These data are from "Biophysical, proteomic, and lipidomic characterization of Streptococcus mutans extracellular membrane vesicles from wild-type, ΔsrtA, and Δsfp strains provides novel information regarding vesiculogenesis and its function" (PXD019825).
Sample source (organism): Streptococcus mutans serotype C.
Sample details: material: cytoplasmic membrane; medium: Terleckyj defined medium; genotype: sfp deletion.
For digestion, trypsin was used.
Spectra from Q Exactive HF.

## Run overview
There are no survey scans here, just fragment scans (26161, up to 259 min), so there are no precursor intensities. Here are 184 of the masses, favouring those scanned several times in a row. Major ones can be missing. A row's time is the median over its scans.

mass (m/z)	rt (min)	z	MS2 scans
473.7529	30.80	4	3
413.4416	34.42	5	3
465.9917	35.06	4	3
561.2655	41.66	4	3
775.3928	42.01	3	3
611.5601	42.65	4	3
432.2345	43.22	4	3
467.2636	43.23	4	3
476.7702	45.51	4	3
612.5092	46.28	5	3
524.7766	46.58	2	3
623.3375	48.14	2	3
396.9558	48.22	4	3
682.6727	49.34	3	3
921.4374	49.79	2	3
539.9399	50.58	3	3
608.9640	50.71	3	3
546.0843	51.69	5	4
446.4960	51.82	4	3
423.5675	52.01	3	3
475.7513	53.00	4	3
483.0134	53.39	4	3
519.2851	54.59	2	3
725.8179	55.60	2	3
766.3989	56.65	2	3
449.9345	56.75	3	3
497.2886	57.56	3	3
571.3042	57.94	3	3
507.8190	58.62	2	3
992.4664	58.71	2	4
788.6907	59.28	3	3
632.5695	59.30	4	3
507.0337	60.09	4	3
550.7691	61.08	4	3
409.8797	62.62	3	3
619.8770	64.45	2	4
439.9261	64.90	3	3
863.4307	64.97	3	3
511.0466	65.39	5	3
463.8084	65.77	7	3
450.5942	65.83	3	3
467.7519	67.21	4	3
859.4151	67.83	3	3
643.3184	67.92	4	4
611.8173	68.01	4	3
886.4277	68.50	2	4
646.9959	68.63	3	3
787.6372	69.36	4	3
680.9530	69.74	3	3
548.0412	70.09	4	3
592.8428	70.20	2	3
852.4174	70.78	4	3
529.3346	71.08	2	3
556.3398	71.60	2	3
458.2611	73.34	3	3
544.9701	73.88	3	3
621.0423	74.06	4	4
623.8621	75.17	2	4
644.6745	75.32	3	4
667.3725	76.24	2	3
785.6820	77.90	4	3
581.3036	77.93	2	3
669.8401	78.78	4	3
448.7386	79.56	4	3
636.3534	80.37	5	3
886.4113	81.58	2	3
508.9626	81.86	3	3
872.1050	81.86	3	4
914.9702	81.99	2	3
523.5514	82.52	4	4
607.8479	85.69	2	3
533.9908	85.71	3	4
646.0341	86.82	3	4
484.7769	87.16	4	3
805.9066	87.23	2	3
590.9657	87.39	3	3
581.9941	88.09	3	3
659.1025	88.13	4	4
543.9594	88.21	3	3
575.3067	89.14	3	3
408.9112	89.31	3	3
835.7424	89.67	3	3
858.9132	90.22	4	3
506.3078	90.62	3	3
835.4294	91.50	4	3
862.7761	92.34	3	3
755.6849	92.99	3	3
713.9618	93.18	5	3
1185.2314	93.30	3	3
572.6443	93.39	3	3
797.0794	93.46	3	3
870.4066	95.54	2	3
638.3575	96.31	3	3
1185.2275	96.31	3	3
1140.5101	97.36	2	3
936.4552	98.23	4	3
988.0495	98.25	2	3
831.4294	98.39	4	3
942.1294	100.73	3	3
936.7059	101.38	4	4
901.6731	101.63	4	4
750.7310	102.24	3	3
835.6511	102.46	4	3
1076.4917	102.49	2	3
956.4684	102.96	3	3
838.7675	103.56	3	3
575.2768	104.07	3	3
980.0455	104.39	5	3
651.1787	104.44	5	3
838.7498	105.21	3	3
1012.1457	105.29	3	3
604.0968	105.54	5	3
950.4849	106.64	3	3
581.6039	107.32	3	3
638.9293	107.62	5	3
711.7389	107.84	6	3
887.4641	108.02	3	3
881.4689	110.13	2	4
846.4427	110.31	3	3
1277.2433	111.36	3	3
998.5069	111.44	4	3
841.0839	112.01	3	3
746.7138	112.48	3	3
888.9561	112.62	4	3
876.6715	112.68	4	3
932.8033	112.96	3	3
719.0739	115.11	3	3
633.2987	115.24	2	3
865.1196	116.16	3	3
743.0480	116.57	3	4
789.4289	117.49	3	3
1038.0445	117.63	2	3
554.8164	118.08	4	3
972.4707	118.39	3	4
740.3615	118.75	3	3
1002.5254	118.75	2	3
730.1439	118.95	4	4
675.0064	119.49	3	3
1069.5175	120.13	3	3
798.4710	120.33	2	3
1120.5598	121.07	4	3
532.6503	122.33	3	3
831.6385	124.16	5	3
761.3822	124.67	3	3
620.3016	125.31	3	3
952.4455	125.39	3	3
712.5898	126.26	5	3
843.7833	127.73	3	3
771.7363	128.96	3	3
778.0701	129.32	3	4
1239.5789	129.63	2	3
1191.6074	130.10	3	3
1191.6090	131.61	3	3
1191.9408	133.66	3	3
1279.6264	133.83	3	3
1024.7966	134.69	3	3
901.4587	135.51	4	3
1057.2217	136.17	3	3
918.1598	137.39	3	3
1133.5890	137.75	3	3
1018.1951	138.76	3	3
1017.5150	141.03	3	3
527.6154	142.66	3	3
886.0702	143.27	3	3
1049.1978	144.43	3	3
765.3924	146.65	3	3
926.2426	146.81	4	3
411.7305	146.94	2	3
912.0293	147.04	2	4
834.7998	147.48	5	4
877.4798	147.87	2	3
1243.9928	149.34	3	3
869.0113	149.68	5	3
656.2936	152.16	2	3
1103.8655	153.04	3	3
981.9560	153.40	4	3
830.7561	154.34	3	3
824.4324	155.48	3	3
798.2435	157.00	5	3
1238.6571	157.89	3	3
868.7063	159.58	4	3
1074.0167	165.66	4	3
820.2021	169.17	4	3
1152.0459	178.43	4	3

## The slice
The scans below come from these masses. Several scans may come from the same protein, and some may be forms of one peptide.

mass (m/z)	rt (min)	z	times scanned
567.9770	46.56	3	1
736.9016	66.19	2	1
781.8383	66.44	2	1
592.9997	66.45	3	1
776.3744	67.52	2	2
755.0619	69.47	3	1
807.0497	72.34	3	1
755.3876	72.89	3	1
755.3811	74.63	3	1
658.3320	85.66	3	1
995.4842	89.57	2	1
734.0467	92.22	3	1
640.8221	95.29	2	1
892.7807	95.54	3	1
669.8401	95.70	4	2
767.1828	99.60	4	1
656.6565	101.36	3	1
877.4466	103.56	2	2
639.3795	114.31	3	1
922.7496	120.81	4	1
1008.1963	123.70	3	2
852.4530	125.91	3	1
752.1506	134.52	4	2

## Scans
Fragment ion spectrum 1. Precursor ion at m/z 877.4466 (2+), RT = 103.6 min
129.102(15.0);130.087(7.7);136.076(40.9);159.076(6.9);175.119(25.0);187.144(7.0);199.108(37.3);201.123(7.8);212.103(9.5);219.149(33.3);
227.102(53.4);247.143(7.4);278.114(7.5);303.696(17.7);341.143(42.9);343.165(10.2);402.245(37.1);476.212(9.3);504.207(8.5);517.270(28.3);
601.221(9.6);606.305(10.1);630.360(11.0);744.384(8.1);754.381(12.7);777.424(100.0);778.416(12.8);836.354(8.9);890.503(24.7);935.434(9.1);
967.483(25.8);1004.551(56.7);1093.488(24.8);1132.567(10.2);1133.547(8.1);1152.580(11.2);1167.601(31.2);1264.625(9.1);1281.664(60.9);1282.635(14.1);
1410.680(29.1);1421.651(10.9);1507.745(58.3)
What each peak is: {"136.076": "Imm-Y", "175.119": "y(1)", "199.108": "internal PE-CO", "219.149": "a(2)", "227.102": "internal PE", "247.143": "b(2)", "278.114": "internal NY", "341.143": "internal PEN", "402.245": "y(3)", "504.207": "internal PENY", "517.270": "y(4)", "630.360": "y(5)", "754.381": "y(12)++", "777.424": "y(6)", "890.503": "y(7)", "1004.551": "y(8)", "1167.601": "y(9)", "1264.625": "y(10)-NH3", "1281.664": "y(10)", "1410.680": "y(11)", "1507.745": "y(12)"}
Best candidate: FVPENYNIFLDINR
Chance of being right: 99%
From: Aminopeptidase (pepN, Q8DU26)

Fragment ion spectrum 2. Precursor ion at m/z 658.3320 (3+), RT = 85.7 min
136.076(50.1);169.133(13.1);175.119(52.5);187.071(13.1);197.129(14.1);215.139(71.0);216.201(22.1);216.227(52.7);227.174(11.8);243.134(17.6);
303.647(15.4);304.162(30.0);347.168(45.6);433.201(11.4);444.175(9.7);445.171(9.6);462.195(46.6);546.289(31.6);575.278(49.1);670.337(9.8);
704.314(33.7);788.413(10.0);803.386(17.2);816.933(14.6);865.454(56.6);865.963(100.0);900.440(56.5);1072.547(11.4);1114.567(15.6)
What each peak is: {"175.119": "y(1)", "187.071": "b(2)", "347.168": "y(3)", "444.175": "b(5)-H2O", "445.171": "y(4)-NH3", "462.195": "y(4)", "670.337": "b(7)-H2O", "704.314": "y(6)", "803.386": "y(7)", "900.440": "y(8)"}
Best candidate: ADSSTILIANSPVELN[Deamidated]GDR
Chance of being right: 90%
From: 5'-nucleotidase C-terminal domain-containing protein (IGS65_002255, A0AAX1K3E7)

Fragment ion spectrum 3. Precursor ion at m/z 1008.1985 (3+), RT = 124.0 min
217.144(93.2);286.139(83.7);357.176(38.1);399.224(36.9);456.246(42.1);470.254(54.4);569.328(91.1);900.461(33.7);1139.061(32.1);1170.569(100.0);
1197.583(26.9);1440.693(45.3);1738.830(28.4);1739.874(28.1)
What each peak is: {"286.139": "b(3)", "399.224": "b(4)", "470.254": "b(5)", "569.328": "b(6)", "1170.569": "y(22)++", "1197.583": "y(10)", "1440.693": "y(13)", "1738.830": "y(16)"}
Best candidate: GDIIAVLPFGNSVAQVAATGQNIKDM[Oxidation]FTK via the M+1 peak
Chance of being right: 90%
From: 5'-nucleotidase C-terminal domain-containing protein (IGS65_002255, A0AAX1K3E7)

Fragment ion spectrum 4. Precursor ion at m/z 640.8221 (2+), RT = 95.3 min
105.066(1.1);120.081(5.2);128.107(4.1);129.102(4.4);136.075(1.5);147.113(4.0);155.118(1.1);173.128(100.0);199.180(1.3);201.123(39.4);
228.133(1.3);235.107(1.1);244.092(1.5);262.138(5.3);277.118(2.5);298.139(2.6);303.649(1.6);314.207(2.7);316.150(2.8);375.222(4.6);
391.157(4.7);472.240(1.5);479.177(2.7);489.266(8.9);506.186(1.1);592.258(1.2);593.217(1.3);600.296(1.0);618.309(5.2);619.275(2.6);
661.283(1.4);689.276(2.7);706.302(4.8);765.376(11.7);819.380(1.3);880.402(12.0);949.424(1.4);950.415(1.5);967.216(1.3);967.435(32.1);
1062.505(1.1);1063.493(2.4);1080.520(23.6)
What each peak is: {"120.081": "Imm-F", "129.102": "y(1)-H2O", "147.113": "y(1)", "173.128": "a(2)", "201.123": "b(2)", "228.133": "internal NL", "244.092": "internal EN", "262.138": "y(2)", "277.118": "internal FE", "298.139": "internal LSD-H2O", "314.207": "b(3)", "316.150": "internal LSD", "375.222": "y(3)", "391.157": "internal FEN", "472.240": "y(4)-NH3", "479.177": "internal SDFE", "489.266": "y(4)", "506.186": "internal DFEN", "600.296": "y(5)-H2O", "618.309": "y(5)", "765.376": "y(6)", "880.402": "y(7)", "949.424": "y(8)-H2O", "950.415": "y(8)-NH3", "967.435": "y(8)", "1062.505": "y(9)-H2O", "1063.493": "y(9)-NH3", "1080.520": "y(9)"}
Best candidate: SILSDFENLDK
Chance of being right: 99%
From: Aminopeptidase (pepN, Q8DU26)

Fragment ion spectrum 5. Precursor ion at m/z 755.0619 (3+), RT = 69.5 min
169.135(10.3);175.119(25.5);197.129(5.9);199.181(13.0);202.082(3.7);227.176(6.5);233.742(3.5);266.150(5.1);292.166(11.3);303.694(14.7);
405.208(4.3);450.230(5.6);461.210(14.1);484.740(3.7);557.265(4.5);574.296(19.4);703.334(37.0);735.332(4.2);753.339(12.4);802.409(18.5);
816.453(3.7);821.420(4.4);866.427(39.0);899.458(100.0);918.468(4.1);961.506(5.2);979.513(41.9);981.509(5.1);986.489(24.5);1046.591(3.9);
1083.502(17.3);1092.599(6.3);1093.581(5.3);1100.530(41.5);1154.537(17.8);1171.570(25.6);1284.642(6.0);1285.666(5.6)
What each peak is: {"169.135": "internal PV-CO", "175.119": "y(1)", "197.129": "internal PV", "199.181": "internal IL-CO", "202.082": "internal NS", "227.176": "internal IL", "292.166": "b(2)", "450.230": "y(8)++", "461.210": "y(4)", "484.740": "y(9)-H2O++", "557.265": "y(5)-NH3", "574.296": "y(5)", "703.334": "y(6)", "735.332": "b(7)-H2O", "753.339": "b(7)", "802.409": "y(7)", "866.427": "b(8)", "899.458": "y(8)", "961.506": "b(9)-H2O", "979.513": "b(9)", "986.489": "y(9)", "1083.502": "y(10)-NH3", "1092.599": "b(10)", "1100.530": "y(10)", "1154.537": "y(11)-NH3", "1171.570": "y(11)", "1284.642": "y(12)"}
Best candidate: YKADSSTILIANSPVELNGDR
Chance of being right: 90%
From: 5'-nucleotidase C-terminal domain-containing protein (IGS65_002255, A0AAX1K3E7)

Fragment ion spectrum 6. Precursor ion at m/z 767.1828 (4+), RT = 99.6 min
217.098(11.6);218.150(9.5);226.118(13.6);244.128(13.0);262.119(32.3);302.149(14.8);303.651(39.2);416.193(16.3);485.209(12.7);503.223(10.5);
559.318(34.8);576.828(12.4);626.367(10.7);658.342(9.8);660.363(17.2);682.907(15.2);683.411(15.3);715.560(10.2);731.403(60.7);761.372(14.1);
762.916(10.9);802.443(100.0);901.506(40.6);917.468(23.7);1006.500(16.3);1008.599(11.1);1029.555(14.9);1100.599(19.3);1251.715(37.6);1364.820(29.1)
What each peak is: {"226.118": "b(2)-H2O", "244.128": "b(2)", "302.149": "internal PFG", "416.193": "internal PFGN", "503.223": "internal PFGNS", "559.318": "y(5)", "576.828": "b(11)++", "626.367": "b(12)++", "660.363": "y(6)", "682.907": "b(13)++", "683.411": "b(6)", "731.403": "y(7)", "762.916": "precursor-NH3++++", "802.443": "y(8)", "901.506": "y(9)", "1029.555": "y(10)", "1100.599": "y(11)", "1251.715": "b(12)", "1364.820": "b(13)"}
Best candidate: DKPITKGDIIAVLPFGNSVAQVAATGQNIK
Chance of being right: 90%
From: 5'-nucleotidase C-terminal domain-containing protein (IGS65_002255, A0AAX1K3E7)

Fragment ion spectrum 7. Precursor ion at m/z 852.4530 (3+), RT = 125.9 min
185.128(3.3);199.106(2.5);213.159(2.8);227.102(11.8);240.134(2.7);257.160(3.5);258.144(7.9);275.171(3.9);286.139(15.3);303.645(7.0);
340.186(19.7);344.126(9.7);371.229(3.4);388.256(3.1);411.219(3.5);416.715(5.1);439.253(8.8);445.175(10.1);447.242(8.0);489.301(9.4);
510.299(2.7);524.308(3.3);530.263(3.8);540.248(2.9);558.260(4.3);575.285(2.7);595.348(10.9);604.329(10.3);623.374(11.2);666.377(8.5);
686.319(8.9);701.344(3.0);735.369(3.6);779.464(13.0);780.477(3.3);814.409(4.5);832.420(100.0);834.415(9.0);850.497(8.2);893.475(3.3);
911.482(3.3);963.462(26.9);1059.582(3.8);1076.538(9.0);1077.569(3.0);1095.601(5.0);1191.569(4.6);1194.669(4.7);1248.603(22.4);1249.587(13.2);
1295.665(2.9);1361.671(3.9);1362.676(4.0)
What each peak is: {"185.128": "b(2)", "199.106": "internal PE-CO", "213.159": "internal LV", "227.102": "internal PE", "257.160": "y(2)-H2O", "258.144": "y(2)-NH3", "275.171": "y(2)", "286.139": "internal IGD", "340.186": "internal PEL", "344.126": "internal PMD", "371.229": "y(3)-NH3", "388.256": "y(3)", "411.219": "b(4)", "416.715": "y(7)++", "439.253": "internal PELV", "445.175": "internal PMDT", "489.301": "y(4)", "524.308": "b(5)", "530.263": "y(9)-NH3++", "558.260": "internal PMDTL", "595.348": "internal PELVGV", "604.329": "y(5)", "623.374": "b(6)", "686.319": "internal PMDTLQ", "735.369": "y(6)", "779.464": "b(8)", "814.409": "y(7)-H2O", "832.420": "y(7)", "850.497": "b(9)", "963.462": "y(8)", "1076.538": "y(9)", "1095.601": "b(12)", "1191.569": "y(10)", "1194.669": "b(13)", "1248.603": "y(11)", "1361.671": "y(12)", "1362.676": "y(12) iso1"}
Best candidate: IAPELVGVASTGVIGDLMPMDTLQK
Chance of being right: 99%
From: Arginine biosynthesis bifunctional protein ArgJ (argJ, Q8DV45)

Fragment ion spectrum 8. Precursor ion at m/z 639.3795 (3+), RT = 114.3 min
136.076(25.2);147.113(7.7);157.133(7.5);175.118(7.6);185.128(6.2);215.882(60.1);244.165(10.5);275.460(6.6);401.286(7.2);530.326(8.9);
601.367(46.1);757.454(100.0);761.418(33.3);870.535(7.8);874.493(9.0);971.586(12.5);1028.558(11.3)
What each peak is: {"136.076": "Imm-Y", "157.133": "internal LA-CO", "175.118": "y(1)", "185.128": "internal LA", "401.286": "y(3)", "530.326": "y(4)", "601.367": "y(5)", "757.454": "y(7)", "761.418": "b(7)", "870.535": "y(8)", "874.493": "b(8)", "971.586": "y(9)"}
Best candidate: LKGDYLAIATLGVAEIIR
Chance of being right: 99%
From: Branched-chain amino acid ABC transporter permease (IGS65_000430, A0AAX1K2X5)

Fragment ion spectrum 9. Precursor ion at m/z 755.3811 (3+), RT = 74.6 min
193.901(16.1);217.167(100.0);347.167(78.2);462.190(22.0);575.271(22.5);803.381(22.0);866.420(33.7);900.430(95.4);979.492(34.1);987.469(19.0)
Against scan 5, the neutral mass is about 0.96 Da heavier. Recurring here: that scan's b(8) and b(9). Shifted by that mass: scan 5's y(7) to 803.381, y(8) to 900.430, y(9) to 987.469.
What each peak is: {"347.167": "y(3)", "462.190": "y(4)", "575.271": "y(5)", "803.381": "y(7)", "866.420": "b(8)", "900.430": "y(8)", "979.492": "b(9)", "987.469": "y(9)"}
Best candidate: YKADSSTILIANSPVELN[Deamidated]GDR
Chance of being right: 90%
From: 5'-nucleotidase C-terminal domain-containing protein (IGS65_002255, A0AAX1K3E7)

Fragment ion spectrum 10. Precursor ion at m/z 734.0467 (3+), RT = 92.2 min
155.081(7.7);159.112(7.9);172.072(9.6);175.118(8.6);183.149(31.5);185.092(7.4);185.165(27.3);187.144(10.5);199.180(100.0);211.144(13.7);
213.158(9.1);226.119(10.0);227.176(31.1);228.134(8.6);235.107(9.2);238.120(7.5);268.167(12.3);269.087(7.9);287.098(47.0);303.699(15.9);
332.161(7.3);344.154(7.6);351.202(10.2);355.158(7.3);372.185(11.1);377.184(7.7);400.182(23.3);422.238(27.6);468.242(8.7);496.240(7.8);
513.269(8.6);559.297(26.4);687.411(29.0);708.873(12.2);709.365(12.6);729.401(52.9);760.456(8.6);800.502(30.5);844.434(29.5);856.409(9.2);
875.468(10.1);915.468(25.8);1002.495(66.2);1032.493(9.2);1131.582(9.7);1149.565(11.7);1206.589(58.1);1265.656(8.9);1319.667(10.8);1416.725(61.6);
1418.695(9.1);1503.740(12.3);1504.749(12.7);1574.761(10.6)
What each peak is: {"172.072": "internal GN", "183.149": "internal PL-CO", "185.092": "internal SP", "199.180": "a(2)", "211.144": "internal PL", "227.176": "b(2)", "228.134": "internal NI", "235.107": "internal FS", "268.167": "internal PLG", "287.098": "internal DGN", "351.202": "y(3)", "400.182": "internal IDGN", "422.238": "y(4)", "496.240": "b(5)-NH3", "513.269": "b(5)", "559.297": "y(5)", "708.873": "y(14)++", "729.401": "y(7)", "844.434": "y(8)", "915.468": "y(9)", "1002.495": "y(10)", "1149.565": "y(11)", "1206.589": "y(12)", "1319.667": "y(13)", "1416.725": "y(14)", "1503.740": "y(15)", "1504.749": "y(15) iso1"}
Best candidate: IIDGNIASPLGFSADGLHAGFK
Chance of being right: 90%
From: Arginine biosynthesis bifunctional protein ArgJ (argJ, Q8DV45)

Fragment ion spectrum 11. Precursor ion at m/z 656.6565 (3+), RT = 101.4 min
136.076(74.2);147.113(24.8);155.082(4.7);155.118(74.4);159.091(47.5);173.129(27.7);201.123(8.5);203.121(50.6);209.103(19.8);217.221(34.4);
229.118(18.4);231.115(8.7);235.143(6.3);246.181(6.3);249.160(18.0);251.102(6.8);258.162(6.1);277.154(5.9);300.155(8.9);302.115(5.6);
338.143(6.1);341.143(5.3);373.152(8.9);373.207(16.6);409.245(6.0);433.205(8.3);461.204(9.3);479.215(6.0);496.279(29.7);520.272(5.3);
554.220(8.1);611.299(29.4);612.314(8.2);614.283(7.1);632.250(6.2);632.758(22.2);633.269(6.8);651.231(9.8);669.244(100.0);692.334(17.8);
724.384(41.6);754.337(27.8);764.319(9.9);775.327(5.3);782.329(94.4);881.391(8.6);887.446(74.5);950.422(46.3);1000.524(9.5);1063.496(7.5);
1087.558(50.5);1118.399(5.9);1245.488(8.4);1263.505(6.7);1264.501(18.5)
What each peak is: {"136.076": "Imm-Y", "147.113": "y(1)", "173.129": "internal SL-CO", "201.123": "internal SL", "209.103": "b(2)", "229.118": "internal DL", "246.181": "y(2)", "249.160": "internal LY-CO", "251.102": "internal SY", "277.154": "internal LY", "338.143": "b(3)", "409.245": "y(3)", "479.215": "internal YLDS", "496.279": "y(4)", "554.220": "b(5)", "611.299": "y(5)", "651.231": "b(6)-H2O", "669.244": "b(6)", "724.384": "y(6)", "754.337": "a(7)", "764.319": "b(7)-H2O", "782.329": "b(7)", "881.391": "b(8)", "887.446": "y(7)", "950.422": "b(9)-H2O", "1000.524": "y(8)", "1063.496": "b(10)-H2O", "1087.558": "y(9)"}
Best candidate: HAETDDLVSLYLDSYVK
Chance of being right: 99%
From: Aminopeptidase (pepN, Q8DU26)

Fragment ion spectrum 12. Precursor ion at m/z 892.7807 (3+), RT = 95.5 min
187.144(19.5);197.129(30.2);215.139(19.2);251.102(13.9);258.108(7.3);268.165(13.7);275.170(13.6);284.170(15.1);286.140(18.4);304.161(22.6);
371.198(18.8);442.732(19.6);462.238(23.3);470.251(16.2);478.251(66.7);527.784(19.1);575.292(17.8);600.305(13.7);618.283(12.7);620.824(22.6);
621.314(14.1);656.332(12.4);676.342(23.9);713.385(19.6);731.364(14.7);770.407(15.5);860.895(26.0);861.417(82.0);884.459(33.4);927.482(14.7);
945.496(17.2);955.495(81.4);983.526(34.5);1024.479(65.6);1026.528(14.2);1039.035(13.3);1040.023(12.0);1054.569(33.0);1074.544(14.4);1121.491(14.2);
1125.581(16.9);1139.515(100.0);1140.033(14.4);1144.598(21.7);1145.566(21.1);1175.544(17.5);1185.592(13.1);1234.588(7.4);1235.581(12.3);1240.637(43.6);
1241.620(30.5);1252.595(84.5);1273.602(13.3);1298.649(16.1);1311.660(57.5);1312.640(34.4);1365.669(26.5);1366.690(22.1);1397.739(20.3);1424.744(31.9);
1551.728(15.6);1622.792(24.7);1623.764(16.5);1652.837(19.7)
What each peak is: {"258.108": "internal ADA", "284.170": "y(2)", "286.140": "internal VAD", "371.198": "y(3)", "442.732": "b(8)++", "478.251": "b(9)++", "527.784": "b(10)++", "575.292": "y(5)", "600.305": "b(5)", "618.283": "y(11)-NH3++", "620.824": "b(12)++", "656.332": "b(13)++", "676.342": "y(6)", "713.385": "b(6)", "770.407": "b(7)", "861.417": "y(8)", "884.459": "b(8)", "955.495": "b(9)", "1024.479": "y(9)", "1039.035": "y(20)++", "1054.569": "b(10)", "1121.491": "y(10)-H2O", "1125.581": "b(11)", "1139.515": "y(10)", "1234.588": "y(11)-H2O", "1235.581": "y(11)-NH3", "1240.637": "b(12)", "1252.595": "y(11)", "1311.660": "b(13)", "1365.669": "y(12)", "1424.744": "b(14)", "1551.728": "y(14)", "1622.792": "y(15)", "1652.837": "b(16)"}
Best candidate: VRETNLGNAVADALLDYGQTGFSHK
Chance of being right: 99%
From: 5'-nucleotidase C-terminal domain-containing protein (IGS65_002255, A0AAX1K3E7)

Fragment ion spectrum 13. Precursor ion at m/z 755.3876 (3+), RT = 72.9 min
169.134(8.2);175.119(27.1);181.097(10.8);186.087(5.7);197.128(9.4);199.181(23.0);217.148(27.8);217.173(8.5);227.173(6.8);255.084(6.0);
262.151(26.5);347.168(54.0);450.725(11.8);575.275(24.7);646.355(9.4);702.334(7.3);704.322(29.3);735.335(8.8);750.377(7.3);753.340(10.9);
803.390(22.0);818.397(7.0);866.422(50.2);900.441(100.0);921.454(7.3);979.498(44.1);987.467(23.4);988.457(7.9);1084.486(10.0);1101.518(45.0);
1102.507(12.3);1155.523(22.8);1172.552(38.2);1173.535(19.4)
The same precursor as scan 9, but 2 min earlier. Recurring here: that scan's b(8), b(9), y(3), y(5), y(7), y(8) and y(9).
What each peak is: {"169.134": "internal PV-CO", "175.119": "y(1)", "186.087": "internal AN", "197.128": "internal PV", "199.181": "internal IL-CO", "227.173": "internal IL", "347.168": "y(3)", "450.725": "y(8)++", "575.275": "y(5)", "704.322": "y(6)", "735.335": "b(7)-H2O", "753.340": "b(7)", "803.390": "y(7)", "866.422": "b(8)", "900.441": "y(8)", "979.498": "b(9)", "987.467": "y(9)", "1084.486": "y(10)-NH3", "1101.518": "y(10)", "1155.523": "y(11)-NH3", "1172.552": "y(11)"}
Best candidate: YKADSSTILIANSPVELN[Deamidated]GDR
Chance of being right: 98%
From: 5'-nucleotidase C-terminal domain-containing protein (IGS65_002255, A0AAX1K3E7)

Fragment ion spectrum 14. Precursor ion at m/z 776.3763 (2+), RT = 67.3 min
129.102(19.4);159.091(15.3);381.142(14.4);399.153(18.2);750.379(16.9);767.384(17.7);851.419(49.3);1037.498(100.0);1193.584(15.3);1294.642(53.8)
What each peak is: {"159.091": "Imm-W", "399.153": "b(4)-NH3", "750.379": "y(6)", "851.419": "y(7)", "1037.498": "y(8)", "1193.584": "y(10)", "1294.642": "y(11)"}
Best candidate: QETGVWTFETTPR
Chance of being right: 90%
From: Aminopeptidase (pepN, Q8DU26)

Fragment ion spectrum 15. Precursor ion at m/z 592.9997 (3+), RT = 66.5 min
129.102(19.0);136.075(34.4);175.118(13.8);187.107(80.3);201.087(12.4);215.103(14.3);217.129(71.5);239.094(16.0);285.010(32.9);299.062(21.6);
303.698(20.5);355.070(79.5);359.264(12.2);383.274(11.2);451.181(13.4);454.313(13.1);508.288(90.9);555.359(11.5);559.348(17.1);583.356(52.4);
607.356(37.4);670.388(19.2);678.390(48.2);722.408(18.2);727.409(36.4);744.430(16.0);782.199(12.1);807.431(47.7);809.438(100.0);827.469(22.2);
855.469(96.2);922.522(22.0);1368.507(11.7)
What each peak is: {"129.102": "y(1)-H2O", "136.075": "Imm-Y", "201.087": "internal AE", "359.264": "y(3)", "383.274": "b(3)", "451.181": "internal SYAE", "454.313": "b(4)", "555.359": "a(5)", "559.348": "y(5)", "583.356": "b(5)", "670.388": "b(6)", "722.408": "y(6)", "727.409": "b(7)", "807.431": "b(15)-NH3++", "809.438": "y(7)", "827.469": "a(8)", "855.469": "b(8)", "922.522": "y(8)"}
Best candidate: RLLAESGQISYAELVK
Chance of being right: 99%
From: Aminopeptidase (pepN, Q8DU26)

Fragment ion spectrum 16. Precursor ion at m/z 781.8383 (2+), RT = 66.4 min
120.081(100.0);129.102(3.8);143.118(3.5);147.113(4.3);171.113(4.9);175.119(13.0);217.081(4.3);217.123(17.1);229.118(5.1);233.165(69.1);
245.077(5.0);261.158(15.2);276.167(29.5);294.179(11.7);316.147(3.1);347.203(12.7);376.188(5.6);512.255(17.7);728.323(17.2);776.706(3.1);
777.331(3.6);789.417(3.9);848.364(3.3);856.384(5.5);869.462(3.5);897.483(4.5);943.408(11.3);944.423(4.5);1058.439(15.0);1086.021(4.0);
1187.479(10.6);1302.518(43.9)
What each peak is: {"120.081": "Imm-F", "129.102": "y(1)-H2O", "147.113": "y(1)", "217.081": "internal SE", "229.118": "internal LD", "233.165": "a(2)", "245.077": "internal DE", "261.158": "b(2)", "276.167": "y(2)-H2O", "294.179": "y(2)", "376.188": "b(3)", "512.255": "y(4)", "728.323": "y(6)", "856.384": "y(7)", "943.408": "y(8)", "1058.439": "y(9)", "1187.479": "y(10)", "1302.518": "y(11)"}
Best candidate: FLDEDSQSESMFK
Chance of being right: 99%
From: Aminopeptidase (pepN, Q8DU26)

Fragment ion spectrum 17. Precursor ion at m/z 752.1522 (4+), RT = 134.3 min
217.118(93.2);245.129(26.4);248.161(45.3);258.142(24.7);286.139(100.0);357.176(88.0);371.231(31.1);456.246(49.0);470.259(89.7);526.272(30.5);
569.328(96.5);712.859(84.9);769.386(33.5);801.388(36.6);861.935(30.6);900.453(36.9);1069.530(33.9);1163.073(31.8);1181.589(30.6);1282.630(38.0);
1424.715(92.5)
What each peak is: {"245.129": "internal PF", "248.161": "y(2)", "258.142": "a(3)", "286.139": "b(3)", "470.259": "b(5)", "526.272": "y(4)", "569.328": "b(6)", "712.859": "y(13)++", "769.386": "y(6)", "861.935": "y(16)++", "1181.589": "y(10)", "1282.630": "y(11)", "1424.715": "y(13)"}
Best candidate: GDIIAVLPFGNSVAQVAATGQNIKDMFTK
Chance of being right: 90%
From: 5'-nucleotidase C-terminal domain-containing protein (IGS65_002255, A0AAX1K3E7)

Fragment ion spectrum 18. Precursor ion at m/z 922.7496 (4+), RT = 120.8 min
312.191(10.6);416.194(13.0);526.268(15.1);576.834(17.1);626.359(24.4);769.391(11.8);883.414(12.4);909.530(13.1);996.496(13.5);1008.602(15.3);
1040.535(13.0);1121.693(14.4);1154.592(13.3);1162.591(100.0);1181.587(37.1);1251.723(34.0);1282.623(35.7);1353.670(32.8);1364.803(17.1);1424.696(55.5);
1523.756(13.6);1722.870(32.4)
Compared with scan 6, the neutral mass is about 622.27 Da heavier. Recurring here: scan 6's b(11)++, b(12), b(12)++ and b(13). Shifted by that mass: scan 6's y(5) to 1181.587 (y(10) here), y(6) to 1282.623 (y(11) here), y(7) to 1353.670 (y(12) here), y(8) to 1424.696 (y(13) here), y(9) to 1523.756 (y(14) here).
What each peak is: {"312.191": "internal PIT", "526.268": "y(4)", "576.834": "b(11)++", "626.359": "b(12)++", "769.391": "y(6)", "996.496": "y(8)", "1040.535": "y(20)++", "1162.591": "y(22)++", "1181.587": "y(10)", "1251.723": "b(12)", "1282.623": "y(11)", "1353.670": "y(12)", "1364.803": "b(13)", "1424.696": "y(13)", "1523.756": "y(14)", "1722.870": "y(16)"}
Best candidate: DKPITKGDIIAVLPFGNSVAQVAATGQNIKDMFTK
Chance of being right: 90%
From: 5'-nucleotidase C-terminal domain-containing protein (IGS65_002255, A0AAX1K3E7)

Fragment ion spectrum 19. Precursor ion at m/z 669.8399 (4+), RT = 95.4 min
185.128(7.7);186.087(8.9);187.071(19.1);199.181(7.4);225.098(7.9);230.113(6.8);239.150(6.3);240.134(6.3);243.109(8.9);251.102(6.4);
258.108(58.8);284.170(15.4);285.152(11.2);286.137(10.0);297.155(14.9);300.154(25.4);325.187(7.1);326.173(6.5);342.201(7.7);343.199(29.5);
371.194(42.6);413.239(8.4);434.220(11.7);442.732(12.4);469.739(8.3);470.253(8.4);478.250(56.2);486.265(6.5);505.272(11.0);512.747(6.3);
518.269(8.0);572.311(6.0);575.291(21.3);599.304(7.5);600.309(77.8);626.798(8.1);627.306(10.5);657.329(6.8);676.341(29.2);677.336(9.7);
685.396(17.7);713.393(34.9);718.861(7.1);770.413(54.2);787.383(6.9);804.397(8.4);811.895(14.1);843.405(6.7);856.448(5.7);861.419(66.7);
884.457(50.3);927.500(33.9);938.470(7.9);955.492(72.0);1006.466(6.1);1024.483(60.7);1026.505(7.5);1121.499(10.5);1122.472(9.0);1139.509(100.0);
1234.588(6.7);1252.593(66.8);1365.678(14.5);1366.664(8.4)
Same neutral mass as scan 12, at another charge and at about the same time. The peaks in common include scan 12's y(2), y(5), y(6), y(8), y(9), y(10), y(11) and y(12).
What each peak is: {"185.128": "internal AL", "186.087": "internal NA", "187.071": "internal AD", "225.098": "internal SH", "230.113": "internal QT", "239.150": "b(2)-NH3", "243.109": "internal GNA", "258.108": "internal ADA", "284.170": "y(2)", "286.137": "internal VAD", "300.154": "internal DAL", "342.201": "internal LLD", "371.194": "internal ADAL", "413.239": "internal DALL", "434.220": "b(8)-NH3++", "442.732": "b(8)++", "469.739": "b(9)-NH3++", "478.250": "b(9)++", "486.265": "b(4)", "512.747": "y(9)++", "518.269": "y(4)", "572.311": "a(5)", "575.291": "y(5)", "600.309": "b(5)", "626.798": "y(11)++", "627.306": "y(11)++ iso1", "676.341": "y(6)", "685.396": "a(6)", "713.393": "b(6)", "718.861": "y(13)++", "770.413": "b(7)", "804.397": "y(7)", "811.895": "y(15)++", "843.405": "y(8)-H2O", "861.419": "y(8)", "884.457": "b(8)", "927.500": "a(9)", "938.470": "b(9)-NH3", "955.492": "b(9)", "1006.466": "y(9)-H2O", "1024.483": "y(9)", "1121.499": "y(10)-H2O", "1139.509": "y(10)", "1234.588": "y(11)-H2O", "1252.593": "y(11)", "1365.678": "y(12)"}
Best candidate: VRETNLGNAVADALLDYGQTGFSHK
Chance of being right: 99%
From: 5'-nucleotidase C-terminal domain-containing protein (IGS65_002255, A0AAX1K3E7)

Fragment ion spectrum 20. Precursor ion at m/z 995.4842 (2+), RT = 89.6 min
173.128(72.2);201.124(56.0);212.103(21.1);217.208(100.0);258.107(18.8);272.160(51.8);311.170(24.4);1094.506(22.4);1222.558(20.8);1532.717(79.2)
What each peak is: {"173.128": "a(2)", "201.124": "b(2)", "258.107": "internal AAD", "272.160": "b(3)", "311.170": "internal PNV", "1094.506": "y(9)", "1222.558": "y(10)", "1532.717": "y(13)"}
Best candidate: TVAADPNVQMMVDQIETK
Chance of being right: 90%
From: 5'-nucleotidase C-terminal domain-containing protein (IGS65_002255, A0AAX1K3E7)

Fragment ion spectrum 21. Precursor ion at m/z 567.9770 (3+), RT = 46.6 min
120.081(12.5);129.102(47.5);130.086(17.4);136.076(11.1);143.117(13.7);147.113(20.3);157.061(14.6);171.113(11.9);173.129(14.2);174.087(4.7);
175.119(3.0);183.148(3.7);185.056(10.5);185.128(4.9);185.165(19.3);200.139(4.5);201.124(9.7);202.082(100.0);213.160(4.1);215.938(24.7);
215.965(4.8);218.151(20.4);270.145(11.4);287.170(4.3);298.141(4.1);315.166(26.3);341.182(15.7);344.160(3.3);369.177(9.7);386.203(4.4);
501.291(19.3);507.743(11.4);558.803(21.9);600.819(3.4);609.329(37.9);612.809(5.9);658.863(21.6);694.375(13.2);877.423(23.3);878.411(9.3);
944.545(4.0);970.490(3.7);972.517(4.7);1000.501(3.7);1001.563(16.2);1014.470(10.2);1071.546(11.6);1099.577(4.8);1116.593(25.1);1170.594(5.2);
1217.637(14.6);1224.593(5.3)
What each peak is: {"129.102": "y(1)-H2O", "130.086": "y(1)-NH3", "143.117": "internal AV-CO", "147.113": "y(1)", "171.113": "internal AV", "174.087": "a(2)", "185.056": "b(2)-NH3", "185.128": "internal LA", "200.139": "y(2)-H2O", "201.124": "y(2)-NH3", "202.082": "b(2)", "218.151": "y(2)", "287.170": "a(3)", "298.141": "b(3)-NH3", "315.166": "b(3)", "369.177": "b(4)-NH3", "386.203": "b(4)", "501.291": "y(10)++", "558.803": "y(11)++", "600.819": "y(12)-NH3++", "609.329": "y(12)++", "658.863": "y(13)++", "694.375": "y(14)++", "944.545": "y(9)", "1001.563": "y(10)", "1099.577": "y(11)-NH3", "1116.593": "y(11)", "1217.637": "y(12)"}
Best candidate: SNLAVTN[Deamidated]GGGLRETIAK
Chance of being right: 99%
From: 5'-nucleotidase C-terminal domain-containing protein (IGS65_002255, A0AAX1K3E7)

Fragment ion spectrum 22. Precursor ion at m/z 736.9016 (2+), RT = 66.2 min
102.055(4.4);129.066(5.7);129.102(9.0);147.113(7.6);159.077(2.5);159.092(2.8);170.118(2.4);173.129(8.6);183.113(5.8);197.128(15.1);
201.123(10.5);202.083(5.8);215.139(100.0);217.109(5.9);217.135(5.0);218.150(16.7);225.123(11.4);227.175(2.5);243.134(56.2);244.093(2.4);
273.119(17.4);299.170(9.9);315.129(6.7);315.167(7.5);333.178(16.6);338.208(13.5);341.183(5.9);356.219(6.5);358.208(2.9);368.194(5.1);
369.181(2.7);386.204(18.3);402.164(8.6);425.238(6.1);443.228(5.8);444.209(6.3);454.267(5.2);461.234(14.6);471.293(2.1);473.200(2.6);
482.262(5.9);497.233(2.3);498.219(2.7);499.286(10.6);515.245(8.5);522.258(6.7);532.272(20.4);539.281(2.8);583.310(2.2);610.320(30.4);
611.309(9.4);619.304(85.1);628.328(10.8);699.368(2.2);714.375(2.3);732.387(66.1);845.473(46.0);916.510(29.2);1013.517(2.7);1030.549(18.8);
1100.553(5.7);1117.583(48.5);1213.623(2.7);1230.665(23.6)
What each peak is: {"102.055": "a(1)", "129.102": "y(1)-H2O", "147.113": "y(1)", "159.077": "internal SA", "201.123": "y(2)-NH3", "202.083": "internal SN", "215.139": "a(2)", "218.150": "y(2)", "225.123": "b(2)-H2O", "227.175": "internal IL", "243.134": "b(2)", "244.093": "internal QD", "273.119": "internal SNA", "299.170": "internal NAL", "315.129": "internal AQD", "315.167": "y(3)-H2O", "333.178": "y(3)", "338.208": "b(3)-H2O", "356.219": "b(3)", "386.204": "internal LSNA", "402.164": "internal SAQD", "425.238": "b(4)-H2O", "443.228": "y(4)-H2O", "444.209": "y(4)-NH3", "461.234": "y(4)", "515.245": "y(5)-NH3", "532.272": "y(5)", "539.281": "b(5)-H2O", "610.320": "b(6)-H2O", "611.309": "b(6)-NH3", "619.304": "y(6)", "628.328": "b(6)", "714.375": "y(7)-H2O", "732.387": "y(7)", "845.473": "y(8)", "916.510": "y(9)", "1013.517": "y(10)-NH3", "1030.549": "y(10)", "1100.553": "y(11)-NH3", "1117.583": "y(11)", "1230.665": "y(12)"}
Best candidate: EILSNALISAQDAK
Chance of being right: 99%
From: 5'-nucleotidase C-terminal domain-containing protein (IGS65_002255, A0AAX1K3E7)

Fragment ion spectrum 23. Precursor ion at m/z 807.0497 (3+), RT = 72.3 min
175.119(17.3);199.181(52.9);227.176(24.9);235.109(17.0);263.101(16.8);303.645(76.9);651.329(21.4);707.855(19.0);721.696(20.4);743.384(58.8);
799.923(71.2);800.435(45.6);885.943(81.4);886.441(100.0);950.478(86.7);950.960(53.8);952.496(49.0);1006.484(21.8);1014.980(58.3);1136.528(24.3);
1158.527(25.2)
What each peak is: {"175.119": "y(1)", "235.109": "a(2)", "263.101": "b(2)", "651.329": "y(11)++", "707.855": "y(12)++", "743.384": "y(13)++", "799.923": "y(14)++", "885.943": "y(16)++", "886.441": "y(16)++ iso1", "950.478": "y(17)++", "952.496": "y(8)-NH3", "1006.484": "y(18)-NH3++", "1014.980": "y(18)++", "1136.528": "y(20)++"}
Best candidate: FDQEEGDIALSNMPEINANRR
Chance of being right: 99%
From: Aminopeptidase (pepN, Q8DU26)

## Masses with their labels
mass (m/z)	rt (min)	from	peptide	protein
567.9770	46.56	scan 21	SNLAVTN[Deamidated]GGGLRETIAK	5'-nucleotidase C-terminal domain-containing protein (A0AAX1K3E7)
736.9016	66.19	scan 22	EILSNALISAQDAK	5'-nucleotidase C-terminal domain-containing protein (A0AAX1K3E7)
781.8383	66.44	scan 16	FLDEDSQSESMFK	pepN
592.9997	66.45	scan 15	RLLAESGQISYAELVK	pepN
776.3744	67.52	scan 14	QETGVWTFETTPR	pepN
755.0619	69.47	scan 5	YKADSSTILIANSPVELNGDR	5'-nucleotidase C-terminal domain-containing protein (A0AAX1K3E7)
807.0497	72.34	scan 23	FDQEEGDIALSNMPEINANRR	pepN
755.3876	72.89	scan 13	YKADSSTILIANSPVELN[Deamidated]GDR	5'-nucleotidase C-terminal domain-containing protein (A0AAX1K3E7)
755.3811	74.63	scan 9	YKADSSTILIANSPVELN[Deamidated]GDR	5'-nucleotidase C-terminal domain-containing protein (A0AAX1K3E7)
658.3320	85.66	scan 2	ADSSTILIANSPVELN[Deamidated]GDR	5'-nucleotidase C-terminal domain-containing protein (A0AAX1K3E7)
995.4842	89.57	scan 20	TVAADPNVQMMVDQIETK	5'-nucleotidase C-terminal domain-containing protein (A0AAX1K3E7)
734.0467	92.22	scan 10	IIDGNIASPLGFSADGLHAGFK	argJ
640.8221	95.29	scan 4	SILSDFENLDK	pepN
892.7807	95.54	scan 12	VRETNLGNAVADALLDYGQTGFSHK	5'-nucleotidase C-terminal domain-containing protein (A0AAX1K3E7)
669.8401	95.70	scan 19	VRETNLGNAVADALLDYGQTGFSHK	5'-nucleotidase C-terminal domain-containing protein (A0AAX1K3E7)
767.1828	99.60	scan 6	DKPITKGDIIAVLPFGNSVAQVAATGQNIK	5'-nucleotidase C-terminal domain-containing protein (A0AAX1K3E7)
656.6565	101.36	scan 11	HAETDDLVSLYLDSYVK	pepN
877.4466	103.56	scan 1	FVPENYNIFLDINR	pepN
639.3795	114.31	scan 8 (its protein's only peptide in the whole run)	LKGDYLAIATLGVAEIIR	Branched-chain amino acid ABC transporter permease (A0AAX1K2X5) (rests on one peptide)
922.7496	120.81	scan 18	DKPITKGDIIAVLPFGNSVAQVAATGQNIKDMFTK	5'-nucleotidase C-terminal domain-containing protein (A0AAX1K3E7)
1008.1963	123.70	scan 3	GDIIAVLPFGNSVAQVAATGQNIKDM[Oxidation]FTK via the M+1 peak	5'-nucleotidase C-terminal domain-containing protein (A0AAX1K3E7)
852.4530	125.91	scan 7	IAPELVGVASTGVIGDLMPMDTLQK	argJ
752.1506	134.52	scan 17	GDIIAVLPFGNSVAQVAATGQNIKDMFTK	5'-nucleotidase C-terminal domain-containing protein (A0AAX1K3E7)

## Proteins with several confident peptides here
- Scans 1, 4, 11, 14, 15, 16 and 23: 7 peptides of Aminopeptidase (pepN, Q8DU26). These scans cover residues 11-24, 147-180, 534-544, 555-570, 597-609 and 687-703 of its 849 residues.
- Scans 2, 3, 5, 6, 9, 12, 13, 17, 18, 19, 20, 21 and 22: 9 peptides of 5'-nucleotidase C-terminal domain-containing protein (IGS65_002255, A0AAX1K3E7). These scans cover residues 367-419 and 424-500 of its 741 residues.
- Scans 7 and 10: 2 peptides of Arginine biosynthesis bifunctional protein ArgJ (argJ, Q8DV45). These scans cover residues 3-24 and 103-127 of its 397 residues.